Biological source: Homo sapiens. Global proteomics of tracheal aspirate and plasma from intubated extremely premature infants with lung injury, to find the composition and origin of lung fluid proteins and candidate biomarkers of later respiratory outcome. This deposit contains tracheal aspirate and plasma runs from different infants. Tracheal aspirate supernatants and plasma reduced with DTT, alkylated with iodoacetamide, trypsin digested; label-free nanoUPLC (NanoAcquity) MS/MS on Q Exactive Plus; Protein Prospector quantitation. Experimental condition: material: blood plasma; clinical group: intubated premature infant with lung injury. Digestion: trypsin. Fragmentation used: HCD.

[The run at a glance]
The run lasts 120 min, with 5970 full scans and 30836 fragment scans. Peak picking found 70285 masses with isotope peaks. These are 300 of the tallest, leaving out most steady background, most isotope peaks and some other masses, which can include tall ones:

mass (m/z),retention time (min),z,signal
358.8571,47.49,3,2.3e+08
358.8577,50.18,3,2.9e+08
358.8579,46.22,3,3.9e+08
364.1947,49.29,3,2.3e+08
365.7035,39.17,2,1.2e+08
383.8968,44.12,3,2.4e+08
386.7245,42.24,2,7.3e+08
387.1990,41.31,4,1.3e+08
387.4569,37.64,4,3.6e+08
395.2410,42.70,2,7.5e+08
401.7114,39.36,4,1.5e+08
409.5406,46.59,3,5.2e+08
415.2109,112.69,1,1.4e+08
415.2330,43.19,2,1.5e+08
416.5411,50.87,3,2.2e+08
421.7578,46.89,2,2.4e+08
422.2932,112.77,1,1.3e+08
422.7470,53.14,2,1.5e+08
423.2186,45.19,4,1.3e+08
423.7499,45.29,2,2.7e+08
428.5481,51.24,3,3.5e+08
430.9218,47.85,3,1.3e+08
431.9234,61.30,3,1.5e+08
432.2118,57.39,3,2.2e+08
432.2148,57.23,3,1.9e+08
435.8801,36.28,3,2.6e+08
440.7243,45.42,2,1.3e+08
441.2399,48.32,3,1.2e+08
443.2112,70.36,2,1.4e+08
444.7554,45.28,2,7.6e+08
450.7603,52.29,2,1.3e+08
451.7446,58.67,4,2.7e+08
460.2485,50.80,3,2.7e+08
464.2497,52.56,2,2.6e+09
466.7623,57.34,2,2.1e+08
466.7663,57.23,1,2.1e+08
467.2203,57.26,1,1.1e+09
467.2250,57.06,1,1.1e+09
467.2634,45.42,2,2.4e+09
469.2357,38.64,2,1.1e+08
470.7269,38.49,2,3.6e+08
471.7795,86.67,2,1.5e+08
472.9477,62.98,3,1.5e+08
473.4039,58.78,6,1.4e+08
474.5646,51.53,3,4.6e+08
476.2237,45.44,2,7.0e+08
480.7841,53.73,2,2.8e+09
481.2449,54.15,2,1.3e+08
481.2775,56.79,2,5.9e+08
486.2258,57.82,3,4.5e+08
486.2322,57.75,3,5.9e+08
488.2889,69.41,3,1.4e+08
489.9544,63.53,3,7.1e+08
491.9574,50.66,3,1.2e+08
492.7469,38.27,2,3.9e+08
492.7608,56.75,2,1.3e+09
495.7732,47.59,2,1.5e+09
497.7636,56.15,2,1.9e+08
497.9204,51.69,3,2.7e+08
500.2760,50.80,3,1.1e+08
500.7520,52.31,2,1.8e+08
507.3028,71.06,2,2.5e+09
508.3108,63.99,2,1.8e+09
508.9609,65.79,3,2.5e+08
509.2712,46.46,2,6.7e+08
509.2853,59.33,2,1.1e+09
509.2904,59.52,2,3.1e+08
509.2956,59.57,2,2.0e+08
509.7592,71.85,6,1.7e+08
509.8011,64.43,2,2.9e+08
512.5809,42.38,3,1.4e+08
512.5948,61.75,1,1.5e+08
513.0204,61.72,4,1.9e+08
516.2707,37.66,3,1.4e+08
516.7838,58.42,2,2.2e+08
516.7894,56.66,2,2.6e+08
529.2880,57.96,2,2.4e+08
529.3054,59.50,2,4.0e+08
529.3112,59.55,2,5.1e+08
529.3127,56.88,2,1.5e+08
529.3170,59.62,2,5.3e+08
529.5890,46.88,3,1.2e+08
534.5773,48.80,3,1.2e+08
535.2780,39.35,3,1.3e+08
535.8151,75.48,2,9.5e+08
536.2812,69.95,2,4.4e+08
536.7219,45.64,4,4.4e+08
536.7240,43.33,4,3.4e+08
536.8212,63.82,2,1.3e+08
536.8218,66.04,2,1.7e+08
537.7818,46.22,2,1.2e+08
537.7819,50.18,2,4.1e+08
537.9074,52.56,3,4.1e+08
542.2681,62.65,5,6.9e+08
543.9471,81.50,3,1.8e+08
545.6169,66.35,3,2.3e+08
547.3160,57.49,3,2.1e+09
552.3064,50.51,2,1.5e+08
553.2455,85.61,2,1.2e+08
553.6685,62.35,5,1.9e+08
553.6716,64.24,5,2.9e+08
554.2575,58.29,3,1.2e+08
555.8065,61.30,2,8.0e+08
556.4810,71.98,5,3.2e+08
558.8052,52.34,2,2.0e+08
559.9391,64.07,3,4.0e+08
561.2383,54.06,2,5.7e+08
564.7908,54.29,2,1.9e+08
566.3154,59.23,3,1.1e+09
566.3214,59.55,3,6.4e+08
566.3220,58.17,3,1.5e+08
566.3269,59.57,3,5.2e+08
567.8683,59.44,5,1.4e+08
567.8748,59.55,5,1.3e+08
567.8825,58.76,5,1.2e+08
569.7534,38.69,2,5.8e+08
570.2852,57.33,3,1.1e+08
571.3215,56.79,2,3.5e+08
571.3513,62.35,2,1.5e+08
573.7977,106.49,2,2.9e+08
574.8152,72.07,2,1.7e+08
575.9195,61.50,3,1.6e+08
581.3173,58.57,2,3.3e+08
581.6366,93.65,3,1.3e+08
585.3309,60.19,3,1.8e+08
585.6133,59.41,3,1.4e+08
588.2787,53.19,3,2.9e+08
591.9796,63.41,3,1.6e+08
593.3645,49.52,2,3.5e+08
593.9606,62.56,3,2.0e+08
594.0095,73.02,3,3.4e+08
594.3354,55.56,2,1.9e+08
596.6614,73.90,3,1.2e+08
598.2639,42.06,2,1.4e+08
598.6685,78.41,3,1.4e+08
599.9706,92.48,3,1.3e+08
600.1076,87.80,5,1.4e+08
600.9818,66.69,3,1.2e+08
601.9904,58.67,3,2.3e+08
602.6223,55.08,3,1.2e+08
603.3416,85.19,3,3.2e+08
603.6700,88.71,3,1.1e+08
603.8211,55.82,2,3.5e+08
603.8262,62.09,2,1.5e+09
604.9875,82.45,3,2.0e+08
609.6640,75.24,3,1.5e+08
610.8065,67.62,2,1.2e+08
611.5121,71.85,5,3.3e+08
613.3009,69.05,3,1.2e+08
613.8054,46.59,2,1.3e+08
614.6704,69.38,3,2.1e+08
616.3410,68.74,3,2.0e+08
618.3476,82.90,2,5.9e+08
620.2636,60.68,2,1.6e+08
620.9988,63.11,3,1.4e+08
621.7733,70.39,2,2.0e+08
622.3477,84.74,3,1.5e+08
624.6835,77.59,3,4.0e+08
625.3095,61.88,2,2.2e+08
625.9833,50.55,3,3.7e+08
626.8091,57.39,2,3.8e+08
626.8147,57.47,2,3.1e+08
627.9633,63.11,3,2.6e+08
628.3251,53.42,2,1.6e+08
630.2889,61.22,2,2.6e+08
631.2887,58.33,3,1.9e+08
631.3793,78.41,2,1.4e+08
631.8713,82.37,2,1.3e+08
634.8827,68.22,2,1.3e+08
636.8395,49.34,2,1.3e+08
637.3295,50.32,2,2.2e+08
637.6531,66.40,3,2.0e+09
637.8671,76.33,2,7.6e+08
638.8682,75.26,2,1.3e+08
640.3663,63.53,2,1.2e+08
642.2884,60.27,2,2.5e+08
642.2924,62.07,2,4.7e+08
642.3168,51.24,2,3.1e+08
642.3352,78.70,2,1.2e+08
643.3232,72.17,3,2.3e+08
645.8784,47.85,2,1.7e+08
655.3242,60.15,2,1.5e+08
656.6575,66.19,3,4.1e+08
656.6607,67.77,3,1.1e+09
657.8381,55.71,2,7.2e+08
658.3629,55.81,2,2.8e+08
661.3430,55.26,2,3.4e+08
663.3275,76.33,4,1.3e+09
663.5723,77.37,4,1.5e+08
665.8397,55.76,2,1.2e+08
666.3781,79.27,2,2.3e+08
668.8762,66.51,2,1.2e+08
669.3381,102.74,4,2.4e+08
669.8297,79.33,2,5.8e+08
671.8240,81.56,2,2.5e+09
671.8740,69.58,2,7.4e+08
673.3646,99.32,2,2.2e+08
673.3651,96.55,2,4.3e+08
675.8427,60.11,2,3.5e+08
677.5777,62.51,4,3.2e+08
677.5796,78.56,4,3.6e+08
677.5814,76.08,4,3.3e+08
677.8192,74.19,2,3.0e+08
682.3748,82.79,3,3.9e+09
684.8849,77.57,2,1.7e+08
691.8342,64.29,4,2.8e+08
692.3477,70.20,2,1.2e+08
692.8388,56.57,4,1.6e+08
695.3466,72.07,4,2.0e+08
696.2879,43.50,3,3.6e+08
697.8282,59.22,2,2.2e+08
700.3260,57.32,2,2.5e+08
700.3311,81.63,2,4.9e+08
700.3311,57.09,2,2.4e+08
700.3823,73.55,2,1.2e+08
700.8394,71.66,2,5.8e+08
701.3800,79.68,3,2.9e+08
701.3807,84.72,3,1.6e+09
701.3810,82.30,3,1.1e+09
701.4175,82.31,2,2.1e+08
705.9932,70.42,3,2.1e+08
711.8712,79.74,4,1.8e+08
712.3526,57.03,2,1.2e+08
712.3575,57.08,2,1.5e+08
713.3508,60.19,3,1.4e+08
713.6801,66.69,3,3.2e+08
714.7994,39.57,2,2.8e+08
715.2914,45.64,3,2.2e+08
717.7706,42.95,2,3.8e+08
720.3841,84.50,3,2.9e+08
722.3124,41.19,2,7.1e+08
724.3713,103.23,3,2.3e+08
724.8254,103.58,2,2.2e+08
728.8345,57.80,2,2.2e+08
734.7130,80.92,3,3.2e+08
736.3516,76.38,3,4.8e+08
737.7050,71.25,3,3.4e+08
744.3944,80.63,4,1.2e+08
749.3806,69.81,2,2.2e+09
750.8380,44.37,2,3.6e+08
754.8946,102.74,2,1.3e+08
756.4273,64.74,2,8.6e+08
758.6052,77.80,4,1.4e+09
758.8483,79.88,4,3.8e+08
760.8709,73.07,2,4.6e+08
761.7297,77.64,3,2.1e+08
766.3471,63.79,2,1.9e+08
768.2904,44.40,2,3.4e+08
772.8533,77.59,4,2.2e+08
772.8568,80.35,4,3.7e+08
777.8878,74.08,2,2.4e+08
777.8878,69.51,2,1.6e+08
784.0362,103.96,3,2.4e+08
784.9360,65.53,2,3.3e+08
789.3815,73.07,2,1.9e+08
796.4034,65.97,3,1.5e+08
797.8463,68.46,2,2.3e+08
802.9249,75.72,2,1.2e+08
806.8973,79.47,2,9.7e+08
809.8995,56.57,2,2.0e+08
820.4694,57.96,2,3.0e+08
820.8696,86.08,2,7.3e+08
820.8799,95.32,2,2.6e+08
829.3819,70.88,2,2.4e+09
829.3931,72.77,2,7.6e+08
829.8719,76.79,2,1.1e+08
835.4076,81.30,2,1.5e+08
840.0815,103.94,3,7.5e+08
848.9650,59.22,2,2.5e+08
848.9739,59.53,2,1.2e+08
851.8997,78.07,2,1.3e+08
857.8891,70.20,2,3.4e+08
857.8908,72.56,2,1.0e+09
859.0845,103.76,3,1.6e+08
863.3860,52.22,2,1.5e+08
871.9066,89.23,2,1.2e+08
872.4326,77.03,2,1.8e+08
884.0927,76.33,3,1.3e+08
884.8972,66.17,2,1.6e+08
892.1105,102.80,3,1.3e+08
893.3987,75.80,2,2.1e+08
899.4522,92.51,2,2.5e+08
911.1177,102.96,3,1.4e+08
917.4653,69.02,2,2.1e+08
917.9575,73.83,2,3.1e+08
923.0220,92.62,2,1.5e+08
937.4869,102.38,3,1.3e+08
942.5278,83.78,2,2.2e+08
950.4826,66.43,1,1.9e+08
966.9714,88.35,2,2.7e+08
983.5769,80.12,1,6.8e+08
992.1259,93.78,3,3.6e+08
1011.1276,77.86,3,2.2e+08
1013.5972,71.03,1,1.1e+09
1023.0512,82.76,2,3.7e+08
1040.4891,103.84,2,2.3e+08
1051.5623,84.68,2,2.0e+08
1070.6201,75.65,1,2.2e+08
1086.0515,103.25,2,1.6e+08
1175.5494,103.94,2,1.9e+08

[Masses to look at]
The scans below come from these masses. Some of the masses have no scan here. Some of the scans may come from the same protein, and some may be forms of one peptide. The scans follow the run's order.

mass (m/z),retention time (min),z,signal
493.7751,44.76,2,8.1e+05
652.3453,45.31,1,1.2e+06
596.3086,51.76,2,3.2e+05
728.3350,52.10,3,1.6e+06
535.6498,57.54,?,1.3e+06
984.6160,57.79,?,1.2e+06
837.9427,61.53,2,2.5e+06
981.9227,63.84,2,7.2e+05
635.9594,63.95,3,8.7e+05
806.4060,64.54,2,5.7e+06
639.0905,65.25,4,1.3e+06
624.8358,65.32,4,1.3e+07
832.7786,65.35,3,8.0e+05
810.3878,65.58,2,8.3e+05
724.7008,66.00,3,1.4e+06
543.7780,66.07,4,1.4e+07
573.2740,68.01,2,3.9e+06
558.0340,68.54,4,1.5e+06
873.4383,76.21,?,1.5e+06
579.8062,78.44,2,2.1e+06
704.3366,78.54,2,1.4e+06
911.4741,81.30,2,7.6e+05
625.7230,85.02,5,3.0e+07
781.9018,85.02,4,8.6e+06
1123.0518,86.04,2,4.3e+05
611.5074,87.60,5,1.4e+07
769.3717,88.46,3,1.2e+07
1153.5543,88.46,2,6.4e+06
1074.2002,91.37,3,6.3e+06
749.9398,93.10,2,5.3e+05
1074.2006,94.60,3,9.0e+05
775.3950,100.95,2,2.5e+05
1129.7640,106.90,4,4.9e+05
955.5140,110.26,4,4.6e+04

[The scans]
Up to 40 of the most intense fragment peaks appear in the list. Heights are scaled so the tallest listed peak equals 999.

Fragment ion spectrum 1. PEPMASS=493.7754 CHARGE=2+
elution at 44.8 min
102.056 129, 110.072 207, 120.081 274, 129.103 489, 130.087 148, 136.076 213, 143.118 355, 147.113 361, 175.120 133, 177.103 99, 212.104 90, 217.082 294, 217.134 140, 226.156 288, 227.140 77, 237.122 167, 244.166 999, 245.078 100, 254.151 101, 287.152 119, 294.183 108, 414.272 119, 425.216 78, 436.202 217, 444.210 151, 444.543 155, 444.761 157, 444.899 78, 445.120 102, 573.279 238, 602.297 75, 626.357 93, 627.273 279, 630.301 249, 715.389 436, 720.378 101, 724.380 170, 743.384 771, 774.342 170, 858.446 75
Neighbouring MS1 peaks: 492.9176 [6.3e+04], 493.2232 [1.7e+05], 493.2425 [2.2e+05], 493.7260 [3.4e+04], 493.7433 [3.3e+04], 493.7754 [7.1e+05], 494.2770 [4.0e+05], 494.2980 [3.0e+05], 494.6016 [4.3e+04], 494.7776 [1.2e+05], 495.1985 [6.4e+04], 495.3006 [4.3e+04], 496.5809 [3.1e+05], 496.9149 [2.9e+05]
Best candidate: (+57.02)-FRPDGLPK
Conf.: 65%
Lower-ranked matches: FRPD(+57.02)GLPK (prob. 5%)
Protein: Serum amyloid A-4 protein (SAA4, P35542), if the peptide is right
Annotated peaks (best match):
m/z 244.166: y2
m/z 743.384: b6
m/z 129.103: y1-H2O
m/z 715.389: a6
m/z 147.113: y1
m/z 226.156: y2-H2O
m/z 120.081: imm. F
m/z 630.301: b5
m/z 573.279: b4
m/z 130.087: y1-NH3
m/z 414.272: y4
m/z 177.103: a1
m/z 626.357: y6
m/z 227.140: y2-NH3

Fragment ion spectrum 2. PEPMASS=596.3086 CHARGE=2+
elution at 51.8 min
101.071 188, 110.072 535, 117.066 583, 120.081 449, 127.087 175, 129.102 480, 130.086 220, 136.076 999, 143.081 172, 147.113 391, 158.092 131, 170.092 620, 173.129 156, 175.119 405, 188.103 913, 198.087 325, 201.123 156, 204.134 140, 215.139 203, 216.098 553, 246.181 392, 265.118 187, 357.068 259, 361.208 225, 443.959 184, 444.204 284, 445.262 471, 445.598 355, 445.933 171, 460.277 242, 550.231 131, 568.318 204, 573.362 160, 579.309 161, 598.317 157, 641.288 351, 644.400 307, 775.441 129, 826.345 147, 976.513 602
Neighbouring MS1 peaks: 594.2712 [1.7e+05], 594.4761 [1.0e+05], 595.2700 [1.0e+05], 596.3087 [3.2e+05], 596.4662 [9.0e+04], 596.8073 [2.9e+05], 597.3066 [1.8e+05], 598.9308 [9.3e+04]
Best candidate: (+57.02)-SASNMAIVDVK
Conf.: 35%
Protein: Alpha-2-macroglobulin (A2M, P01023), if the peptide is right
Annotated peaks:
m/z 188.103: a2
m/z 976.513: y9
m/z 117.066: a1
m/z 216.098: b2
m/z 129.102: y1-H2O
m/z 246.181: y2
m/z 147.113: y1
m/z 198.087: b2-H2O
m/z 644.400: y6
m/z 460.277: y4
m/z 361.208: y3
m/z 130.086: y1-NH3
m/z 573.362: y5
m/z 775.441: y7

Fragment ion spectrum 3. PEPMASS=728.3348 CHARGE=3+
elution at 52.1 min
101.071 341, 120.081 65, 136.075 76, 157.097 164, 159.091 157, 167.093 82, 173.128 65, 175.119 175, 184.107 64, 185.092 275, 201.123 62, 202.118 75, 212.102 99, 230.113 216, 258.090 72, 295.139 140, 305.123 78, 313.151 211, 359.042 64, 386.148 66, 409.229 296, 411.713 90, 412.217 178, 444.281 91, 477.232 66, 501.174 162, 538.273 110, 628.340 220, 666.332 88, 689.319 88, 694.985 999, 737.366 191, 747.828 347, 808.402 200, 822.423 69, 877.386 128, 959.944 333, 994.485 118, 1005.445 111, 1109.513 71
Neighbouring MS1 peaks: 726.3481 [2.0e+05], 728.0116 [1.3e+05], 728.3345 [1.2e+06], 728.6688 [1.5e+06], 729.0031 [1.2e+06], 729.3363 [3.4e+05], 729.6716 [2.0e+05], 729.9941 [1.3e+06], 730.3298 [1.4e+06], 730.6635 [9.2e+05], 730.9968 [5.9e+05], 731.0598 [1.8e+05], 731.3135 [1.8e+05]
Best candidate: (+57.02)-ATTVTGTPC(+57.02)QDWAAQEPHR
Conf.: 75%
Protein: Plasminogen (PLG, P00747), if the peptide is right
Annotated peaks:
m/z 747.828: y12(2+)
m/z 101.071: a1
m/z 409.229: y3
m/z 230.113: b2
m/z 313.151: b3-H2O
m/z 808.402: y7
m/z 737.366: y6
m/z 412.217: b4-H2O
m/z 175.119: y1
m/z 501.174: internal-PC(+57.02)QD
m/z 159.091: imm. W
m/z 877.386: y15(2+)
m/z 994.485: y8
m/z 538.273: y4
m/z 212.102: b2-H2O
m/z 666.332: y5
m/z 202.118: a2
m/z 258.090: internal-PC(+57.02)
m/z 1109.513: y9
m/z 386.148: internal-PC(+57.02)Q
m/z 173.128: internal-TV-CO
m/z 201.123: internal-TV

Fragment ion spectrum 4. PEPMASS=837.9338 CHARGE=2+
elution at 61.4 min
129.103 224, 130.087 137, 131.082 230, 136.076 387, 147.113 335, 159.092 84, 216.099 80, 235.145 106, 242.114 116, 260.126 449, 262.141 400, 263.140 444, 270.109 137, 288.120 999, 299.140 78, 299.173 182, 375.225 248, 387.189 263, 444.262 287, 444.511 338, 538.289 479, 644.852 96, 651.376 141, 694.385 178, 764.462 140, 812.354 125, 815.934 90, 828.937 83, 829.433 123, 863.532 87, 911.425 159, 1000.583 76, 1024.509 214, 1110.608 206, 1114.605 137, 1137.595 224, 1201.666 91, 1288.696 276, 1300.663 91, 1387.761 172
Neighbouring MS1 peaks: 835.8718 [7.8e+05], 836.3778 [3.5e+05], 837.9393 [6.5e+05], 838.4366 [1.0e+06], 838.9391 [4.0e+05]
Best candidate: TE(+57.02)VSSNHVLIYLDK
Conf.: 20%
Lower-ranked matches: (+57.02)-TEVSSNHVLIYLDK (prob. 20%)
Protein: Alpha-2-macroglobulin (A2M, P01023), if the peptide is right
Annotated peaks (best match):
m/z 288.120: b2
m/z 538.289: y4
m/z 260.126: a2
m/z 262.141: y2
m/z 136.076: imm. Y
m/z 147.113: y1
m/z 1288.696: y11
m/z 387.189: b3
m/z 375.225: y3
m/z 1137.595: b10
m/z 129.103: y1-H2O
m/z 1024.509: b9
m/z 694.385: y12(2+)
m/z 1387.761: y12
m/z 911.425: b8
m/z 651.376: y5
m/z 764.462: y6
m/z 130.087: y1-NH3
m/z 270.109: b2-H2O
m/z 812.354: b7
m/z 829.433: precursor-NH3(2+)
m/z 644.852: y11(2+)
m/z 1201.666: y10
m/z 1300.663: b11
m/z 863.532: y7
m/z 828.937: precursor-H2O(2+)
m/z 1000.583: y8

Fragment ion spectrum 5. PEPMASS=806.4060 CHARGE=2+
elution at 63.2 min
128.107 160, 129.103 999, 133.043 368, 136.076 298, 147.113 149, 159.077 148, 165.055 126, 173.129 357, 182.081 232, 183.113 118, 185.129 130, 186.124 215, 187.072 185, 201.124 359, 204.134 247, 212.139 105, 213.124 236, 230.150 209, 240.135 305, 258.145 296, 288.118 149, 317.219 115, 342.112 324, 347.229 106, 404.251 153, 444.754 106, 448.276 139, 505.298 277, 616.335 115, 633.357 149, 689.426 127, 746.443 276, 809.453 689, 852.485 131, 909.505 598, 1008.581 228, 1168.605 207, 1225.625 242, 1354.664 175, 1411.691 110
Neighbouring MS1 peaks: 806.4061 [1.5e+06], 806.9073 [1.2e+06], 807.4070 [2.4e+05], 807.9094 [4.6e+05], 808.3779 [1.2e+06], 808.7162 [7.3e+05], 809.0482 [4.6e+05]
Best candidate: none found

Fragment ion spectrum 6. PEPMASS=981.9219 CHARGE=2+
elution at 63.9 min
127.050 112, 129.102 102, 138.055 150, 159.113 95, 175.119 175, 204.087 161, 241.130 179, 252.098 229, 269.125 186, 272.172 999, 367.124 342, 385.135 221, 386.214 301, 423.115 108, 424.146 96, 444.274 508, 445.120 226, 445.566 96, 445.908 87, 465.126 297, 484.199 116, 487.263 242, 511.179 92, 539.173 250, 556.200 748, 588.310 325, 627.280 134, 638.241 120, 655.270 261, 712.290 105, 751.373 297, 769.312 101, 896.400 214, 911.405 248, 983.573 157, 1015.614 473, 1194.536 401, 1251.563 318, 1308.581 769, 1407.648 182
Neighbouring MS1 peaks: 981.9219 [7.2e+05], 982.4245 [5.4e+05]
Best candidate: none found

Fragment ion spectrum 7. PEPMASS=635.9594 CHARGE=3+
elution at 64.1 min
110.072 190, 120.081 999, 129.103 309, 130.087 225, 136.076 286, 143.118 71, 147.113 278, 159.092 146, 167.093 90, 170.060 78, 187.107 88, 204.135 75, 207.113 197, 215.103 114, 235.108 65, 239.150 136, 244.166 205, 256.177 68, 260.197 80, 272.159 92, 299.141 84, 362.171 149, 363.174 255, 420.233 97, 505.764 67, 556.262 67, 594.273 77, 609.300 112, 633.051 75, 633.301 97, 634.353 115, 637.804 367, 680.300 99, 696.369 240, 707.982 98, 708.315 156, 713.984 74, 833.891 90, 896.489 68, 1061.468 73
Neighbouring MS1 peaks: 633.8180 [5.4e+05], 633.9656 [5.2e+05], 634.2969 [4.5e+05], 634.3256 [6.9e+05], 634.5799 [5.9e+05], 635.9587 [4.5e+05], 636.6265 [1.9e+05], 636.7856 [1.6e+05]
Best candidate: unidentified

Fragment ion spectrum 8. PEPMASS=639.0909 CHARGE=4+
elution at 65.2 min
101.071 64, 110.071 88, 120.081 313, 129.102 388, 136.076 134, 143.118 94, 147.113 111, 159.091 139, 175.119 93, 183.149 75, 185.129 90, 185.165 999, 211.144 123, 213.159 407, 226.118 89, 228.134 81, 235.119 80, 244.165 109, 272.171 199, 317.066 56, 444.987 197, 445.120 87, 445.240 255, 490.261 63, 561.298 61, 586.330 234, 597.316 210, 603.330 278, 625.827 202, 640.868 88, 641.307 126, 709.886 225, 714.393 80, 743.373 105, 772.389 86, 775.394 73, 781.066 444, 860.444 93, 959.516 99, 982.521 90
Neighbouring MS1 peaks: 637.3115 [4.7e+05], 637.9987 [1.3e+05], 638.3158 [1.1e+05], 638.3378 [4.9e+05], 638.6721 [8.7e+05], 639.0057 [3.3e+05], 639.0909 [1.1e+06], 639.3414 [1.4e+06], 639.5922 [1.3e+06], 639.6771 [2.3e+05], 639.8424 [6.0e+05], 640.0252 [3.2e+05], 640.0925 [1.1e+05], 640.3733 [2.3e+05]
Best candidate: VILGAH(+57.02)QEVNLEPHVQEIEVSR
Conf.: 25%
Lower-ranked matches: VILGAHQE(+57.02)VNLEPHVQEIEVSR (prob. 10%); VILGAHQEVNLEPH(+57.02)VQEIEVSR (prob. 5%)
Protein: Plasminogen (PLG, P00747), if the peptide is right
Annotated peaks (best match):
m/z 185.165: a2
m/z 781.066: y20(3+)
m/z 213.159: b2
m/z 597.316: y10(2+)
m/z 743.373: y19(3+)
m/z 959.516: y8
m/z 860.444: y7
m/z 175.119: y1
m/z 110.071: imm. H
m/z 228.134: internal-NL
m/z 235.119: internal-PH
m/z 775.394: y13(2+)
m/z 101.071: imm. Q
m/z 490.261: y4

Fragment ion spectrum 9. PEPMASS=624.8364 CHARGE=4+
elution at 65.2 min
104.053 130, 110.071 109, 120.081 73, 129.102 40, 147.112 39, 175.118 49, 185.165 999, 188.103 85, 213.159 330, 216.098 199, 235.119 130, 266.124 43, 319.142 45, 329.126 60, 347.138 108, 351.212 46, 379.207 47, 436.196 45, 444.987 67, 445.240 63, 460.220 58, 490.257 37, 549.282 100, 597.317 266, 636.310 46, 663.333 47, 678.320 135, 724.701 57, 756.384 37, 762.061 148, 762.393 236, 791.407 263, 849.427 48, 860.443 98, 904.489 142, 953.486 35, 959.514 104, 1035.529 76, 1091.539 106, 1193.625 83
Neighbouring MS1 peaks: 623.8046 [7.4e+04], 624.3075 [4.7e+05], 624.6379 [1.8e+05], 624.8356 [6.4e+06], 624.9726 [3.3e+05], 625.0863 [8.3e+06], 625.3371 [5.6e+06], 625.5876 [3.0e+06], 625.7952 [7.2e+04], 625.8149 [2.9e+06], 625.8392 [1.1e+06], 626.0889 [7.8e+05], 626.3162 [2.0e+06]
Best candidate: VILGAHQEVNLEPHVQEIEVSR
Conf.: 90%
Protein: Plasminogen (PLG, P00747)
Annotated peaks:
m/z 185.165: a2
m/z 213.159: b2
m/z 597.317: y10(2+)
m/z 762.393: y20(3+) isotope
m/z 762.061: y20(3+)
m/z 235.119: internal-PH
m/z 110.071: imm. H
m/z 959.514: y8
m/z 860.443: y7
m/z 1193.625: y10
m/z 175.118: y1
m/z 379.207: internal-LGAH
m/z 266.124: internal-HQ
m/z 490.257: y4
m/z 953.486: y16(2+)
Further peaks fit a co-eluting peptide: NTMILEIC(+57.02)TR, charge 2, m/z 625.82; its peaks: b2 216.098, b3 347.138, y3 436.196, b4 460.220, y4 549.282, y5 678.320, y6 791.407, y7 904.489, y8 1035.529

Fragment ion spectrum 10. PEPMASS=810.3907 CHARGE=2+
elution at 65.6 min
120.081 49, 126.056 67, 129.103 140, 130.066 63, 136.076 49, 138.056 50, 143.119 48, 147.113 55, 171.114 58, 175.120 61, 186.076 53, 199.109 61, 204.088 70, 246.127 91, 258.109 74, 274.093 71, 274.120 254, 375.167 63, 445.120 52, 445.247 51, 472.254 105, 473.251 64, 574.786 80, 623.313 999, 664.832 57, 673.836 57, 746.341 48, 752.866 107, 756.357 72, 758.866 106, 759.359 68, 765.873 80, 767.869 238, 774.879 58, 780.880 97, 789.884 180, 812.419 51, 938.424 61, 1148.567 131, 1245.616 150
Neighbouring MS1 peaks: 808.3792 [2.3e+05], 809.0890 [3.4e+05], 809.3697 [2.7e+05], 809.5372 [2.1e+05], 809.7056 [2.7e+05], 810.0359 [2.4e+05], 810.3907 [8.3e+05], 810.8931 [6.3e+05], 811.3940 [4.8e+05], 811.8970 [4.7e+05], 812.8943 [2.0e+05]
Best candidate: SWTPPISNSLTC(+57.02)EK
Conf.: 90%
Protein: Complement component C6 (C6, P13671)
Annotated peaks:
m/z 623.313: y11(2+)
m/z 274.120: b2
m/z 1245.616: y11
m/z 129.103: y1-H2O
m/z 1148.567: y10
m/z 246.127: a2
m/z 574.786: y10(2+)
m/z 375.167: b3
m/z 938.424: y8
m/z 199.109: internal-TP
m/z 171.114: internal-TP-CO
m/z 673.836: y12(2+)
m/z 664.832: y12-H2O(2+)
m/z 147.113: y1

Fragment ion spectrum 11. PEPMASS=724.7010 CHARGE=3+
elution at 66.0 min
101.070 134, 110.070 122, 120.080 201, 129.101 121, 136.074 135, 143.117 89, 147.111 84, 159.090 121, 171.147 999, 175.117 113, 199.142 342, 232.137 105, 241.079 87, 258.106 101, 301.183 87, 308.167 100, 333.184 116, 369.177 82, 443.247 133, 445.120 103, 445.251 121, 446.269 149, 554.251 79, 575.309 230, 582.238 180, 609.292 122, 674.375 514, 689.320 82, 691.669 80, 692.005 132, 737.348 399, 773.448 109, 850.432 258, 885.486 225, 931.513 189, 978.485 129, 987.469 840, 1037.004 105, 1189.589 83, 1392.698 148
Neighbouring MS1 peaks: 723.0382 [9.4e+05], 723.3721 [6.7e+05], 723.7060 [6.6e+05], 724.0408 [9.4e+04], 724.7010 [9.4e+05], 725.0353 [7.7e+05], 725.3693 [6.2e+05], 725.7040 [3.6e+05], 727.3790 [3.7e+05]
Best candidate: VVGGC(+57.02)VAHPHSWPWQVSLR
Conf.: 90%
Protein: Plasminogen (PLG, P00747)
Annotated peaks:
m/z 171.147: a2
m/z 987.469: y17(2+)
m/z 199.142: b2
m/z 850.432: y14(2+)
m/z 885.486: y7
m/z 1392.698: y11
m/z 101.070: imm. Q
m/z 443.247: y7(2+)
m/z 692.005: y18(3+) isotope
m/z 110.070: imm. H
m/z 159.090: imm. W
m/z 175.117: y1
m/z 1037.004: y18(2+)
m/z 308.167: internal-VAH
m/z 691.669: y18(3+)

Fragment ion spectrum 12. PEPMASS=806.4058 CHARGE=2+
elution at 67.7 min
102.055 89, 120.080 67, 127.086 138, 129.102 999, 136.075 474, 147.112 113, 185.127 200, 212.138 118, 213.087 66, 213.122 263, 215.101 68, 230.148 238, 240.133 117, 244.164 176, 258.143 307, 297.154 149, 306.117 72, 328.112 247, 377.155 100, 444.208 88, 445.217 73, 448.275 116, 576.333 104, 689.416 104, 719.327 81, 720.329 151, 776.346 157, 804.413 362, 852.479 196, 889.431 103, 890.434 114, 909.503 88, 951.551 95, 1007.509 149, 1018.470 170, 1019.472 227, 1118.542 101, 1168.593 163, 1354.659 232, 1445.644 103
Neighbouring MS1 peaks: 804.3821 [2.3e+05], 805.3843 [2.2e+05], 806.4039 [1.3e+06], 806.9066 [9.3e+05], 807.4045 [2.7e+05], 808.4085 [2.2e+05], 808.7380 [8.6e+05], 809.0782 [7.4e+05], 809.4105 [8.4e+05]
Best candidate: (+57.02)-VTGEGC(+57.02)VYLQTSLK
Conf.: 70%
Protein: Alpha-2-macroglobulin (A2M, P01023), if the peptide is right
Annotated peaks:
m/z 129.102: a1
m/z 136.075: imm. Y
m/z 258.143: b2
m/z 230.148: a2
m/z 1354.659: y12
m/z 852.479: y7
m/z 1018.470: b9-H2O
m/z 1168.593: y10
m/z 297.154: b3-H2O
m/z 240.133: b2-H2O
m/z 448.275: y4
m/z 147.112: y1
m/z 576.333: y5
m/z 689.416: y6
m/z 951.551: y8
m/z 102.055: imm. E
m/z 444.208: b4

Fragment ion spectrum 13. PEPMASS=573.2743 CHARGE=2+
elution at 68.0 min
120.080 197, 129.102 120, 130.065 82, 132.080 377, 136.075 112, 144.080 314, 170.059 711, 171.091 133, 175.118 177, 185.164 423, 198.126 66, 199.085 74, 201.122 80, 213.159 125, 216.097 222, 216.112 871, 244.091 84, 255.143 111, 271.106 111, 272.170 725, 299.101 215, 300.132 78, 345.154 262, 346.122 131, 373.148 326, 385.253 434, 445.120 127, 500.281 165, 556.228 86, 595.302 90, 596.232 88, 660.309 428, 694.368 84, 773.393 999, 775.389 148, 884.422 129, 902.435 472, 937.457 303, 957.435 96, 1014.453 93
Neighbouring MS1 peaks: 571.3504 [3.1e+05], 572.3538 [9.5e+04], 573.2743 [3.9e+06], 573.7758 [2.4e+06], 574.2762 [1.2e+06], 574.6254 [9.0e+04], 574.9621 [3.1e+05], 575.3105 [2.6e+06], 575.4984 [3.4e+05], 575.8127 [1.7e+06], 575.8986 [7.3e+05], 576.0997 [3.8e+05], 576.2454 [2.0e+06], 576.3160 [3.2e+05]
Best candidate: (+57.02)-WELC(+57.02)DIPR
Conf.: 90%
Protein: Plasminogen (PLG, P00747)
Annotated peaks:
m/z 773.393: y6
m/z 216.112: a1
m/z 272.170: y2
m/z 902.435: y7
m/z 385.253: y3
m/z 660.309: y5
m/z 373.148: b2
m/z 345.154: a2
m/z 175.118: y1
m/z 500.281: y4
m/z 884.422: y7-H2O
m/z 255.143: y2-NH3

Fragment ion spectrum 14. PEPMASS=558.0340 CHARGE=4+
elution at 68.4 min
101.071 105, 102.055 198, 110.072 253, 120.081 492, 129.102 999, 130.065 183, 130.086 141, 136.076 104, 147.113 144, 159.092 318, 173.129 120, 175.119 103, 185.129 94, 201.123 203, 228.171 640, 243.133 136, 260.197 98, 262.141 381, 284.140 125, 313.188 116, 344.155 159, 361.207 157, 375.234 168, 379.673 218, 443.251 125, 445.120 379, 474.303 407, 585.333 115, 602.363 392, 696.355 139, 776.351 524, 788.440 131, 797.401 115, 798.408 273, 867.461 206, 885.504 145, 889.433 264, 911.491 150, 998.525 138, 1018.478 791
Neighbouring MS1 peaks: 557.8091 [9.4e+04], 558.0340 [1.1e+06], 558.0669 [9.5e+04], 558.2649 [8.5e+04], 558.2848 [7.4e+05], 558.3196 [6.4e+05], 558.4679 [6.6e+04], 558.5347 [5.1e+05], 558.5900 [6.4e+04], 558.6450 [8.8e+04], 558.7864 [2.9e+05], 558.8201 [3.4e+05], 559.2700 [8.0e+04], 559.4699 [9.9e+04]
Best candidate: (+57.02)-VVGGC(+57.02)VAHPHSWPWQVSLR
Conf.: 25%
Lower-ranked matches: VVGGC(+57.02)VAHPH(+57.02)SWPWQVSLR (prob. 5%); VVGGC(+57.02)VAH(+57.02)PHSWPWQVSLR (prob. 5%)
Protein: Plasminogen (PLG, P00747), if the peptide is right
Annotated peaks (best match):
m/z 129.102: a1
m/z 228.171: a2
m/z 474.303: y4
m/z 602.363: y5
m/z 159.092: imm. W
m/z 110.072: imm. H
m/z 375.234: y3
m/z 788.440: y6
m/z 443.251: y7(2+)
m/z 313.188: b3
m/z 585.333: y5-NH3
m/z 101.071: imm. Q
m/z 175.119: y1

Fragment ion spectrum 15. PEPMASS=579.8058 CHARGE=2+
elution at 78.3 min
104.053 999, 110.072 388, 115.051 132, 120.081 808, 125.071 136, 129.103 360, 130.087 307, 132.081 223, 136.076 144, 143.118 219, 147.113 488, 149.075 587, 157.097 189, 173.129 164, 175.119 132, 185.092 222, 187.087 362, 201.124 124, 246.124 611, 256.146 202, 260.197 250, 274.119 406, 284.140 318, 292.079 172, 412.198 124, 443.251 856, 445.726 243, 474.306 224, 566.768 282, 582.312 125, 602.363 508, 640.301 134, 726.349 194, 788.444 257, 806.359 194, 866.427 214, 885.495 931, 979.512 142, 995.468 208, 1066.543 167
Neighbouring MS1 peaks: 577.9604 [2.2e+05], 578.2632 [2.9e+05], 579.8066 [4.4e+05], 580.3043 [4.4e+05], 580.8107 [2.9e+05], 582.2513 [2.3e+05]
Against scan 11, this peptide measures about 1013.48 Da lighter. Recurring here: scan 11's y1, y7 and y7(2+).
Best candidate: SWPWQVSLR
Conf.: 99%
Protein: Plasminogen (PLG, P00747) (or a close relative)
Annotated peaks:
m/z 885.495: y7
m/z 443.251: y7(2+)
m/z 246.124: a2
m/z 602.363: y5
m/z 274.119: b2
m/z 788.444: y6
m/z 474.306: y4
m/z 175.119: y1
m/z 412.198: internal-PWQ

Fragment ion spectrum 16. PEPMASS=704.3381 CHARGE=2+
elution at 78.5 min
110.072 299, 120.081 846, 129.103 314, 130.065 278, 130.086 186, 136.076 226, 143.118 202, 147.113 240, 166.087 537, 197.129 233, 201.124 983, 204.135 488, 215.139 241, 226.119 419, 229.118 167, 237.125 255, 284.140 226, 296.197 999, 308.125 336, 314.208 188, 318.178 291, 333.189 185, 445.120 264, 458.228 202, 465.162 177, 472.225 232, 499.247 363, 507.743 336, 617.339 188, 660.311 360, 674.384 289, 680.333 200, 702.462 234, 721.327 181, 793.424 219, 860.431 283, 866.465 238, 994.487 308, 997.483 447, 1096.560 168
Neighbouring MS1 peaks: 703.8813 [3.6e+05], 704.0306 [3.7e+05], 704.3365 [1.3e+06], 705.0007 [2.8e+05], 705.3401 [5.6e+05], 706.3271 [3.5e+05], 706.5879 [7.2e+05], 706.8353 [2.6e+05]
Best candidate: not identified

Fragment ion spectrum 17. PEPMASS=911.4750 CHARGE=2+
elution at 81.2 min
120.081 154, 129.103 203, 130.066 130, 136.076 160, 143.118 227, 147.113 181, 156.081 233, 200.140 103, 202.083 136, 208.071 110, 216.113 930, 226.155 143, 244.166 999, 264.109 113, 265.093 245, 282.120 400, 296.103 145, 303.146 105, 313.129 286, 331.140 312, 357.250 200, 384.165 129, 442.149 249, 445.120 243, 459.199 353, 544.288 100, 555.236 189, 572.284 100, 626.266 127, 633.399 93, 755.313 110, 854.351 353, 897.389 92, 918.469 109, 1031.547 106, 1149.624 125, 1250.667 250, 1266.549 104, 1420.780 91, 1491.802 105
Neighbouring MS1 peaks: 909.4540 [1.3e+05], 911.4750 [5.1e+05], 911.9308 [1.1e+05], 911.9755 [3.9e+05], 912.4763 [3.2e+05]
Best candidate: (+57.02)-WSAGLTSSQVDLYIPK
Conf.: 75%
Protein: Corticosteroid-binding globulin (SERPINA6, P08185), if the peptide is right
Annotated peaks:
m/z 244.166: y2
m/z 216.113: a1
m/z 459.199: b4
m/z 331.140: b2
m/z 313.129: b2-H2O
m/z 1250.667: y11
m/z 129.103: y1-H2O
m/z 357.250: y3
m/z 147.113: y1
m/z 136.076: imm. Y
m/z 226.155: y2-H2O
m/z 384.165: b3-H2O
m/z 1149.624: y10
m/z 1491.802: y14
m/z 303.146: a2
m/z 544.288: a5
m/z 572.284: b5
m/z 633.399: y5
m/z 1420.780: y13

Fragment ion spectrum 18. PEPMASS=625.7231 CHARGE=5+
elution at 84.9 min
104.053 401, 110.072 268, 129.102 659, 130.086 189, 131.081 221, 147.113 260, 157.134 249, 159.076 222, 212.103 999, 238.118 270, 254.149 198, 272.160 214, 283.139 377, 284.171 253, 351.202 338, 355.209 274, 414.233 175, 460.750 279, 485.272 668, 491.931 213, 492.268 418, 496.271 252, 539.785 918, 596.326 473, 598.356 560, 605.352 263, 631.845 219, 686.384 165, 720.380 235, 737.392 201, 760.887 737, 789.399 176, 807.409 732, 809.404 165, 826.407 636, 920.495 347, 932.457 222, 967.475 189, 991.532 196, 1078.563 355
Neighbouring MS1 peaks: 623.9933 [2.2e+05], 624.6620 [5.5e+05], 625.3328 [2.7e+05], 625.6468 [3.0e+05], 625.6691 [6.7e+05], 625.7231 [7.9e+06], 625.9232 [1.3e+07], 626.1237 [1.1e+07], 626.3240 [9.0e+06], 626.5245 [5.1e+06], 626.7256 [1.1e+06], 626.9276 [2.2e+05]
Best candidate: KVADALTNAVAHVDDMPNALSALSDLHAHK
Conf.: 99%
Protein: Hemoglobin subunit alpha (HBA1, P69905) (or a close relative)
Annotated peaks:
m/z 212.103: internal-PN
m/z 539.785: y10(2+)
m/z 760.887: b15(2+)
m/z 807.409: y7
m/z 485.272: b5
m/z 129.102: y1-H2O
m/z 826.407: b16(2+)
m/z 598.356: b6
m/z 596.326: b12(2+)
m/z 492.268: y4
m/z 104.053: imm. M
m/z 283.139: internal-PNA
m/z 1078.563: y10
m/z 920.495: y8
m/z 460.750: y8(2+)
m/z 355.209: y3
m/z 110.072: imm. H
m/z 605.352: y5
m/z 147.113: y1
m/z 284.171: y2
m/z 496.271: y9(2+)
m/z 720.380: y6
m/z 159.076: internal-SA
m/z 131.081: internal-SA-CO
m/z 631.845: y12(2+)
m/z 272.160: internal-ALS
m/z 491.931: y14(3+)
m/z 737.392: y14(2+)
m/z 254.149: internal-ALS-H2O
m/z 991.532: y9
m/z 967.475: b19(2+)
m/z 130.086: y1-NH3
m/z 789.399: y7-H2O
m/z 414.233: b4
m/z 809.404: y23(3+)

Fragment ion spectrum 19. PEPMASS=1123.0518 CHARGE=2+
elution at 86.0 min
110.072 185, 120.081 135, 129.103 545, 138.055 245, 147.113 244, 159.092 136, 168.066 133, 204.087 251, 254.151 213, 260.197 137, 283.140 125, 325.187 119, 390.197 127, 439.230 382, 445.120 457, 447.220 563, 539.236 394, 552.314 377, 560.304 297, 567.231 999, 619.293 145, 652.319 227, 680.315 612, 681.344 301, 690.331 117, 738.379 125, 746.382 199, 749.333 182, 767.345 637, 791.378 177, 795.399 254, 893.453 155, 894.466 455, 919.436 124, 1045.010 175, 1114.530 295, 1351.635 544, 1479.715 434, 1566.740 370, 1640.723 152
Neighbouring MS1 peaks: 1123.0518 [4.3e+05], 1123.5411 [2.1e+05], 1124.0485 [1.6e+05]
Best candidate: (+57.02)-VPANLENVGFEVQTAEDDLK
Conf.: 90%
Protein: Complement component C6 (C6, P13671)
Annotated peaks:
m/z 129.103: a1
m/z 1351.635: y12
m/z 894.466: b8
m/z 439.230: b4
m/z 552.314: b5
m/z 1114.530: precursor-NH3(2+)
m/z 795.399: b7
m/z 147.113: y1
m/z 254.151: b2
m/z 791.378: y7
m/z 1045.010: y19(2+)
m/z 619.293: y5
m/z 260.197: y2
m/z 120.081: imm. F
m/z 283.140: internal-PAN
m/z 919.436: y8
m/z 325.187: b3
m/z 690.331: y6

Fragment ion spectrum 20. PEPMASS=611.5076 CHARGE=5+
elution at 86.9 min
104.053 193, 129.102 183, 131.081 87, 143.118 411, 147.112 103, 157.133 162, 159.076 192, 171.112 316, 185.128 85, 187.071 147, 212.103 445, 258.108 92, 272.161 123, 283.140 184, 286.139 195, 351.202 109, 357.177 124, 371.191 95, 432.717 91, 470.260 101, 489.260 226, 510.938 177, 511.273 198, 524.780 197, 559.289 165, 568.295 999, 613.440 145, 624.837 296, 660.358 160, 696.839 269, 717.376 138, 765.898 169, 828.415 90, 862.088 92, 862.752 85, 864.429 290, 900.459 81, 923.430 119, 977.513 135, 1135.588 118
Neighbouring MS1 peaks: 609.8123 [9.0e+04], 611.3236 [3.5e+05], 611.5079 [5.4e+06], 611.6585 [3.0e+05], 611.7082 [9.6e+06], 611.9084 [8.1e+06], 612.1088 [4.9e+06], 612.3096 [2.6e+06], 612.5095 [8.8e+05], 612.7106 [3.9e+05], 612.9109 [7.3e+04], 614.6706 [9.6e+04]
Best candidate: VADALTNAVAHVDDMPNALSALSDLHAH(+57.02)K
Conf.: 30%
Lower-ranked matches: VADALTNAVAHVDDMPNALSALSDLH(+57.02)AHK (prob. 30%); VADALTNAVAHVDDMPNALSALSD(+57.02)LHAHK (prob. 10%)
Protein: Hemoglobin subunit alpha (HBA1, P69905) (or a close relative), if the peptide is right
Annotated peaks (best match):
m/z 568.295: y10(2+)
m/z 212.103: internal-PN
m/z 143.118: a2
m/z 171.112: b2
m/z 624.837: y11(2+)
m/z 864.429: y7
m/z 696.839: b14(2+)
m/z 489.260: y8(2+)
m/z 511.273: y14(3+) isotope
m/z 524.780: y9(2+)
m/z 286.139: b3
m/z 104.053: imm. M
m/z 159.076: internal-SA
m/z 283.140: internal-PNA
m/z 129.102: y1-H2O
m/z 510.938: y14(3+)
m/z 765.898: y14(2+)
m/z 559.289: y10-H2O(2+)
m/z 157.133: internal-AL-CO
m/z 660.358: y12(2+)
m/z 187.071: internal-AD
m/z 717.376: y13(2+)
m/z 977.513: y8
m/z 357.177: b4
m/z 272.161: internal-ALS
m/z 1135.588: y10
m/z 147.112: y1
m/z 470.260: b5
m/z 371.191: internal-ADAL
m/z 258.108: internal-ADA
m/z 862.088: y24(3+)
m/z 432.717: y7(2+)
m/z 131.081: internal-SA-CO
m/z 185.128: internal-AL

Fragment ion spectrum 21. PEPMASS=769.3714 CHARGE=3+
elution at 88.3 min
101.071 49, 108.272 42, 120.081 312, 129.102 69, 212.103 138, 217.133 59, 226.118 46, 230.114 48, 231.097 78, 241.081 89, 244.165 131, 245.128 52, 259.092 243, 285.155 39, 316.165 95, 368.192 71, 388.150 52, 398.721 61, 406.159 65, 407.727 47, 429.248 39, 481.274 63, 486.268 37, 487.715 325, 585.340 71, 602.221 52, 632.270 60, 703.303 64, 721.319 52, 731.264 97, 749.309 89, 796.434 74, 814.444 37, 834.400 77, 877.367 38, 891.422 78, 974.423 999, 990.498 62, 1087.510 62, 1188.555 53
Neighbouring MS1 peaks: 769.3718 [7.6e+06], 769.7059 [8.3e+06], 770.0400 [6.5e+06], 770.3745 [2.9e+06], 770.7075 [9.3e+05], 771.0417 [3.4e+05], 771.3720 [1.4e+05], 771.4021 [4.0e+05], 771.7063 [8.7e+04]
Best candidate: EEFPFALGVQTLPQTC(+57.02)DEPK
Conf.: 99%
Protein: Alpha-2-macroglobulin (A2M, P01023)
Annotated peaks:
m/z 974.423: y8
m/z 487.715: y8(2+)
m/z 120.081: imm. F
m/z 259.092: b2
m/z 212.103: internal-QT-H2O
m/z 244.165: y2
m/z 731.264: internal-PQTC(+57.02)DE
m/z 316.165: internal-PFA
m/z 749.309: y6
m/z 241.081: b2-H2O
m/z 891.422: b8
m/z 231.097: a2
m/z 834.400: b7
m/z 585.340: internal-PFALGV
m/z 129.102: y1-H2O
m/z 406.159: b3
m/z 703.303: b6-H2O
m/z 990.498: b9
m/z 1087.510: y9
m/z 632.270: b5-H2O
m/z 217.133: internal-FP-CO
m/z 1188.555: y10
m/z 721.319: b6
m/z 602.221: internal-PQTC(+57.02)D
m/z 245.128: internal-FP
m/z 388.150: b3-H2O
m/z 101.071: imm. Q
m/z 230.114: internal-QT
m/z 226.118: internal-PQ
m/z 429.248: internal-PFAL
m/z 285.155: internal-GVQ
m/z 877.367: y7
m/z 486.268: internal-PFALG

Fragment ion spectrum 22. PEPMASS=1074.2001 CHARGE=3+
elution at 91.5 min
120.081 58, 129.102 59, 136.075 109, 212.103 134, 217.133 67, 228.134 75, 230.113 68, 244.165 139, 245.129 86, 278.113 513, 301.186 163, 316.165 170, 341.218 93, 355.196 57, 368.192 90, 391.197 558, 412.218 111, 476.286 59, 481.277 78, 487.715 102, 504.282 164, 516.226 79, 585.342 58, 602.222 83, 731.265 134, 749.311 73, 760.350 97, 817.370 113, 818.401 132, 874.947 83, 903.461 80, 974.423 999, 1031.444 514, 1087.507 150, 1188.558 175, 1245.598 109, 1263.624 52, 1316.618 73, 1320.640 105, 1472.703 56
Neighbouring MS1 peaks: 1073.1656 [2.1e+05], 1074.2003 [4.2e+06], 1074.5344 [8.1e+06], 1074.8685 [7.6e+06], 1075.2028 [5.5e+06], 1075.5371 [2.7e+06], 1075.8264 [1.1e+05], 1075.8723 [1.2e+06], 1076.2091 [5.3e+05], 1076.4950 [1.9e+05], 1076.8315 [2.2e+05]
Best candidate: YNILPEKE(+57.02)EFPFALGVQTLPQTC(+57.02)DEPK
Conf.: 20%
Lower-ranked matches: YNILPEKEE(+57.02)FPFALGVQTLPQTC(+57.02)DEPK (prob. 20%); YNILPE(+57.02)KEEFPFALGVQTLPQTC(+57.02)DEPK (prob. 20%); YNILPEK(+57.02)EEFPFALGVQTLPQTC(+57.02)DEPK (prob. 15%)
Protein: Alpha-2-macroglobulin (A2M, P01023), if the peptide is right
Annotated peaks (best match):
m/z 974.423: y8
m/z 391.197: b3
m/z 278.113: b2
m/z 1188.558: y10
m/z 316.165: internal-PFA
m/z 504.282: b4
m/z 1087.507: y9
m/z 244.165: y2
m/z 212.103: internal-QT-H2O
m/z 731.265: internal-PQTC(+57.02)DE
m/z 818.401: b13(2+)
m/z 817.370: internal-PEKE(+57.02)EF
m/z 136.075: imm. Y
m/z 1320.640: b10
m/z 487.715: y8(2+)
m/z 341.218: internal-NIL
m/z 245.129: internal-FP
m/z 602.222: internal-PQTC(+57.02)D
m/z 874.947: b14(2+)
m/z 903.461: b15(2+)
m/z 228.134: internal-NI
m/z 749.311: y6
m/z 1316.618: y11
m/z 230.113: internal-QT
m/z 217.133: internal-FP-CO
m/z 129.102: y1-H2O
m/z 476.286: a4
m/z 585.342: internal-PFALGV
m/z 120.081: imm. F
m/z 355.196: y3-H2O
m/z 1472.703: y13

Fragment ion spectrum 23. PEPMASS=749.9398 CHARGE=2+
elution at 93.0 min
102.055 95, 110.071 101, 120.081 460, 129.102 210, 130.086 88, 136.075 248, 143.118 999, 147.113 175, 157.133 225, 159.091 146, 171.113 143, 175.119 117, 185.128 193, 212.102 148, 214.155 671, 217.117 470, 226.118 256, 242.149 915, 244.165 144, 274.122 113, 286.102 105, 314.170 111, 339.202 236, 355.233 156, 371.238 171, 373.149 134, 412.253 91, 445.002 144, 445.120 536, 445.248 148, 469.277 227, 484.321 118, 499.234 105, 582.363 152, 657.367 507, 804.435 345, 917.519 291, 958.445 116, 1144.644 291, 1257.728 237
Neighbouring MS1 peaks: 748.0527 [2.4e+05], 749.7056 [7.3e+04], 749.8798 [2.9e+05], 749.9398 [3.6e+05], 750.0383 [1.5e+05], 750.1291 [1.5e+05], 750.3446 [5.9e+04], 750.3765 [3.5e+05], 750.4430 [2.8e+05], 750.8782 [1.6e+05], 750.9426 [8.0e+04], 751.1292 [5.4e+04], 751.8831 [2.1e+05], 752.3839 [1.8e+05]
Best candidate: (+57.02)-IALGGLLFPASNLR
Conf.: 90%
Protein: Sex hormone-binding globulin (SHBG, P04278)
Annotated peaks:
m/z 143.118: a1
m/z 242.149: b2
m/z 214.155: a2
m/z 657.367: y6
m/z 120.081: imm. F
m/z 804.435: y7
m/z 917.519: y8
m/z 1144.644: y11
m/z 1257.728: y12
m/z 469.277: b5
m/z 157.133: internal-AL-CO
m/z 185.128: internal-AL
m/z 355.233: b3
m/z 582.363: b6
m/z 171.113: b1
m/z 175.119: y1
m/z 412.253: b4

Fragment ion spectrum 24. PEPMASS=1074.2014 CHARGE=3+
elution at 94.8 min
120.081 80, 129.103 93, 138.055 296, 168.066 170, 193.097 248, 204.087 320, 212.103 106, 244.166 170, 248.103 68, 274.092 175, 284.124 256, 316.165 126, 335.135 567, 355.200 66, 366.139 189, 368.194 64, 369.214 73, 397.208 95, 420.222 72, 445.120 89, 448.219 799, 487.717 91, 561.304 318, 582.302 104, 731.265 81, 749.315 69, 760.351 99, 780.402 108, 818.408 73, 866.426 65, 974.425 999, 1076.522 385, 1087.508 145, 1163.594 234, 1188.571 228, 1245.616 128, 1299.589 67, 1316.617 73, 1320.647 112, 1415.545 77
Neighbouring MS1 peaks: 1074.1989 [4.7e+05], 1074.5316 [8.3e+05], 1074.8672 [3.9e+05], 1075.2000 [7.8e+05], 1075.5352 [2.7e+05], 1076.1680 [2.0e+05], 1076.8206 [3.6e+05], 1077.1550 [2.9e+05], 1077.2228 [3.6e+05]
Best candidate: (+57.02)-YNILPEKEEFPFALGVQTLPQTC(+57.02)DEPK
Conf.: 40%
Protein: Alpha-2-macroglobulin (A2M, P01023), if the peptide is right
Annotated peaks:
m/z 974.425: y8
m/z 448.219: b3
m/z 335.135: b2
m/z 561.304: b4
m/z 193.097: a1
m/z 244.166: y2
m/z 1087.508: y9
m/z 316.165: internal-PFA
m/z 1320.647: b10
m/z 760.351: internal-PEKEEF
m/z 129.103: y1-H2O
m/z 487.717: y8(2+)
m/z 731.265: internal-PQTC(+57.02)DE
m/z 120.081: imm. F
m/z 1316.617: y11
m/z 818.408: b13(2+)
m/z 420.222: a3
m/z 749.315: y6
m/z 1299.589: y11-NH3
m/z 355.200: y3-H2O

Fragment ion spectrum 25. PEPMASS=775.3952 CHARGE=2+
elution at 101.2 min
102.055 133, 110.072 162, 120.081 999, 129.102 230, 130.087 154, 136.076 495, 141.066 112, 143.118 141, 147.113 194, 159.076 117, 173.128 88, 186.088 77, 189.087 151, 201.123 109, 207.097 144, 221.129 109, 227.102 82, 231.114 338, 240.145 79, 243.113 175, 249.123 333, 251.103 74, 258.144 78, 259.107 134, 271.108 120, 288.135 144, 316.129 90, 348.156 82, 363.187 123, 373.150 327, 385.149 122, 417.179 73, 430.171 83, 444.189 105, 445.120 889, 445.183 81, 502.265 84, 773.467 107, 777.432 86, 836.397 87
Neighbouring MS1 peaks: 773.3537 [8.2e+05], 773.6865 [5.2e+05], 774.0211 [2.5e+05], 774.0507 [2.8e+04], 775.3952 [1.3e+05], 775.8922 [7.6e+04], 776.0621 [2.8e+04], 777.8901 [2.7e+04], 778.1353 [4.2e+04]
Best candidate: YTIAALLSPYSYST
Conf.: 60%
Protein: Transthyretin (TTR, P02766), if the peptide is right
Annotated peaks:
m/z 136.076: imm. Y
m/z 189.087: y2-H2O
m/z 207.097: y2
m/z 102.055: y1-H2O
m/z 502.265: b5-H2O

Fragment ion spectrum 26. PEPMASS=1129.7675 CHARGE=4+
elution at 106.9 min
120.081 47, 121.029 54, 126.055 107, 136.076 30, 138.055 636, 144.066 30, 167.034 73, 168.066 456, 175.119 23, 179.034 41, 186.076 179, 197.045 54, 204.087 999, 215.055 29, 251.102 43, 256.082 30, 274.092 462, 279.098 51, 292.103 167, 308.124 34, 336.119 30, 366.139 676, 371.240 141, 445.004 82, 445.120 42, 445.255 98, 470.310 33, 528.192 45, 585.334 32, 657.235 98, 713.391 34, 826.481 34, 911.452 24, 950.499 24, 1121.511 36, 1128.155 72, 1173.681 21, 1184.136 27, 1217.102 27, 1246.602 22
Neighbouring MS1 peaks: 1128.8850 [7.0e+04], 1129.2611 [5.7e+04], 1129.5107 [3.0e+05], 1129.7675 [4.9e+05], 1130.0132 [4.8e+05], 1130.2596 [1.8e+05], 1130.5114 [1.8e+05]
Best candidate: unknown

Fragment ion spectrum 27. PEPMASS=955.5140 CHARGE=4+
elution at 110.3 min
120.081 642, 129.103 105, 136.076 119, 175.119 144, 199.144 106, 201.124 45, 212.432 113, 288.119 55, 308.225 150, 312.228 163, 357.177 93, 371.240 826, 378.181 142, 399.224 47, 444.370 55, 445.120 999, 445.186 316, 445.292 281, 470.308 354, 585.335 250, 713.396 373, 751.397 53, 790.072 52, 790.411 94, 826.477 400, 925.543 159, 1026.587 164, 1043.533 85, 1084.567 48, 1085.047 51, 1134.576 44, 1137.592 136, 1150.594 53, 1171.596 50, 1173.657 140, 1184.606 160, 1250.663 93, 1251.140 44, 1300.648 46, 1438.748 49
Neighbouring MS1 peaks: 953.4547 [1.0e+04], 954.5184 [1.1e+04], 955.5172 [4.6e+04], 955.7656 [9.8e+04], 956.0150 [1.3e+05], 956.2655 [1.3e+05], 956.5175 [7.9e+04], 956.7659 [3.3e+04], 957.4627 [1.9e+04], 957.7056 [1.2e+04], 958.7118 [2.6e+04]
Best candidate: (+57.02)-TEVSSNHVLIYLDKVSNQTLSLFFTVLQDVPVR
Conf.: 25%
Lower-ranked matches: TE(+57.02)VSSNHVLIYLDKVSNQTLSLFFTVLQDVPVR (prob. 10%)
Protein: Alpha-2-macroglobulin (A2M, P01023), if the peptide is right
Annotated peaks (best match):
m/z 371.240: y3
m/z 120.081: imm. F
m/z 826.477: y7
m/z 713.396: y6
m/z 470.308: y4
m/z 585.335: y5
m/z 1026.587: y9
m/z 1184.606: b21-H2O(2+)
m/z 925.543: y8
m/z 175.119: y1
m/z 1173.657: y10
m/z 1137.592: b10
m/z 136.076: imm. Y
m/z 357.177: internal-LQD
m/z 288.119: b2
m/z 1085.047: b19-NH3(2+)
m/z 1438.748: b25-H2O(2+)
m/z 1300.648: b11
m/z 201.124: internal-LS

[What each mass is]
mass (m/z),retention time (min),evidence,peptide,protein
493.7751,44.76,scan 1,(+57.02)-FRPDGLPK (uncertain),"SAA4, if the peptide is right"
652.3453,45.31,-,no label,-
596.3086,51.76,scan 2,(+57.02)-SASNMAIVDVK (only a guess),"A2M, if the peptide is right"
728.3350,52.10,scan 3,(+57.02)-ATTVTGTPC(+57.02)QDWAAQEPHR (uncertain),"PLG, if the peptide is right"
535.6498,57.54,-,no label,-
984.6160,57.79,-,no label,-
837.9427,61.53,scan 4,TE(+57.02)VSSNHVLIYLDK (only a guess),"A2M, if the peptide is right"
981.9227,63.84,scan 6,no label,-
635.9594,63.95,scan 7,no label,-
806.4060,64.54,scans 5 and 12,(+57.02)-VTGEGC(+57.02)VYLQTSLK (uncertain),"A2M, if the peptide is right"
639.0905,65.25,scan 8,VILGAH(+57.02)QEVNLEPHVQEIEVSR (only a guess),"PLG, if the peptide is right"
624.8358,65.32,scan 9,VILGAHQEVNLEPHVQEIEVSR,PLG
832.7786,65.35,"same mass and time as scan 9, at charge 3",VILGAHQEVNLEPHVQEIEVSR,PLG
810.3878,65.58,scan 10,SWTPPISNSLTC(+57.02)EK,C6
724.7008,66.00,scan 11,VVGGC(+57.02)VAHPHSWPWQVSLR,PLG
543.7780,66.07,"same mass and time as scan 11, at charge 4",VVGGC(+57.02)VAHPHSWPWQVSLR,PLG
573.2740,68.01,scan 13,(+57.02)-WELC(+57.02)DIPR,PLG
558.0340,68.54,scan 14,(+57.02)-VVGGC(+57.02)VAHPHSWPWQVSLR (only a guess),"PLG, if the peptide is right"
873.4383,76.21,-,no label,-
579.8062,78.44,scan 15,SWPWQVSLR,PLG (or a close relative)
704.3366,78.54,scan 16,no label,-
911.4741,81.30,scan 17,(+57.02)-WSAGLTSSQVDLYIPK (uncertain),"SERPINA6, if the peptide is right"
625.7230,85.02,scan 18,KVADALTNAVAHVDDMPNALSALSDLHAHK,HBA1 (or a close relative)
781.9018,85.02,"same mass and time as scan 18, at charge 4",KVADALTNAVAHVDDMPNALSALSDLHAHK,HBA1 (or a close relative)
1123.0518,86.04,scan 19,(+57.02)-VPANLENVGFEVQTAEDDLK,C6
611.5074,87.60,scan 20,VADALTNAVAHVDDMPNALSALSDLHAH(+57.02)K (only a guess),"HBA1 (or a close relative), if the peptide is right"
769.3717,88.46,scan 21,EEFPFALGVQTLPQTC(+57.02)DEPK,A2M
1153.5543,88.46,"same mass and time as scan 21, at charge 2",EEFPFALGVQTLPQTC(+57.02)DEPK,A2M
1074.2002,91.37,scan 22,YNILPEKE(+57.02)EFPFALGVQTLPQTC(+57.02)DEPK (only a guess),"A2M, if the peptide is right"
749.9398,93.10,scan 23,(+57.02)-IALGGLLFPASNLR,SHBG
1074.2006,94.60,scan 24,(+57.02)-YNILPEKEEFPFALGVQTLPQTC(+57.02)DEPK (only a guess),"A2M, if the peptide is right"
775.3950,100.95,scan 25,YTIAALLSPYSYST (uncertain),"TTR, if the peptide is right"
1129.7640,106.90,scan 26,no label,-
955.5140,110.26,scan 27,(+57.02)-TEVSSNHVLIYLDKVSNQTLSLFFTVLQDVPVR (only a guess),"A2M, if the peptide is right"

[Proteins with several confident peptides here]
- Scans 9, 11, 13 and 15: 4 peptides of Plasminogen (PLG, P00747). These scans cover residues 254-261, 581-599 and 635-656 of its 810 residues. 1 of the peptides could also come from a close relative. Scans 3, 8 and 14 may belong here too.
- Scans 10 and 19: 2 peptides of Complement component C6 (C6, P13671). These scans cover residues 232-251 and 750-763 of its 934 residues.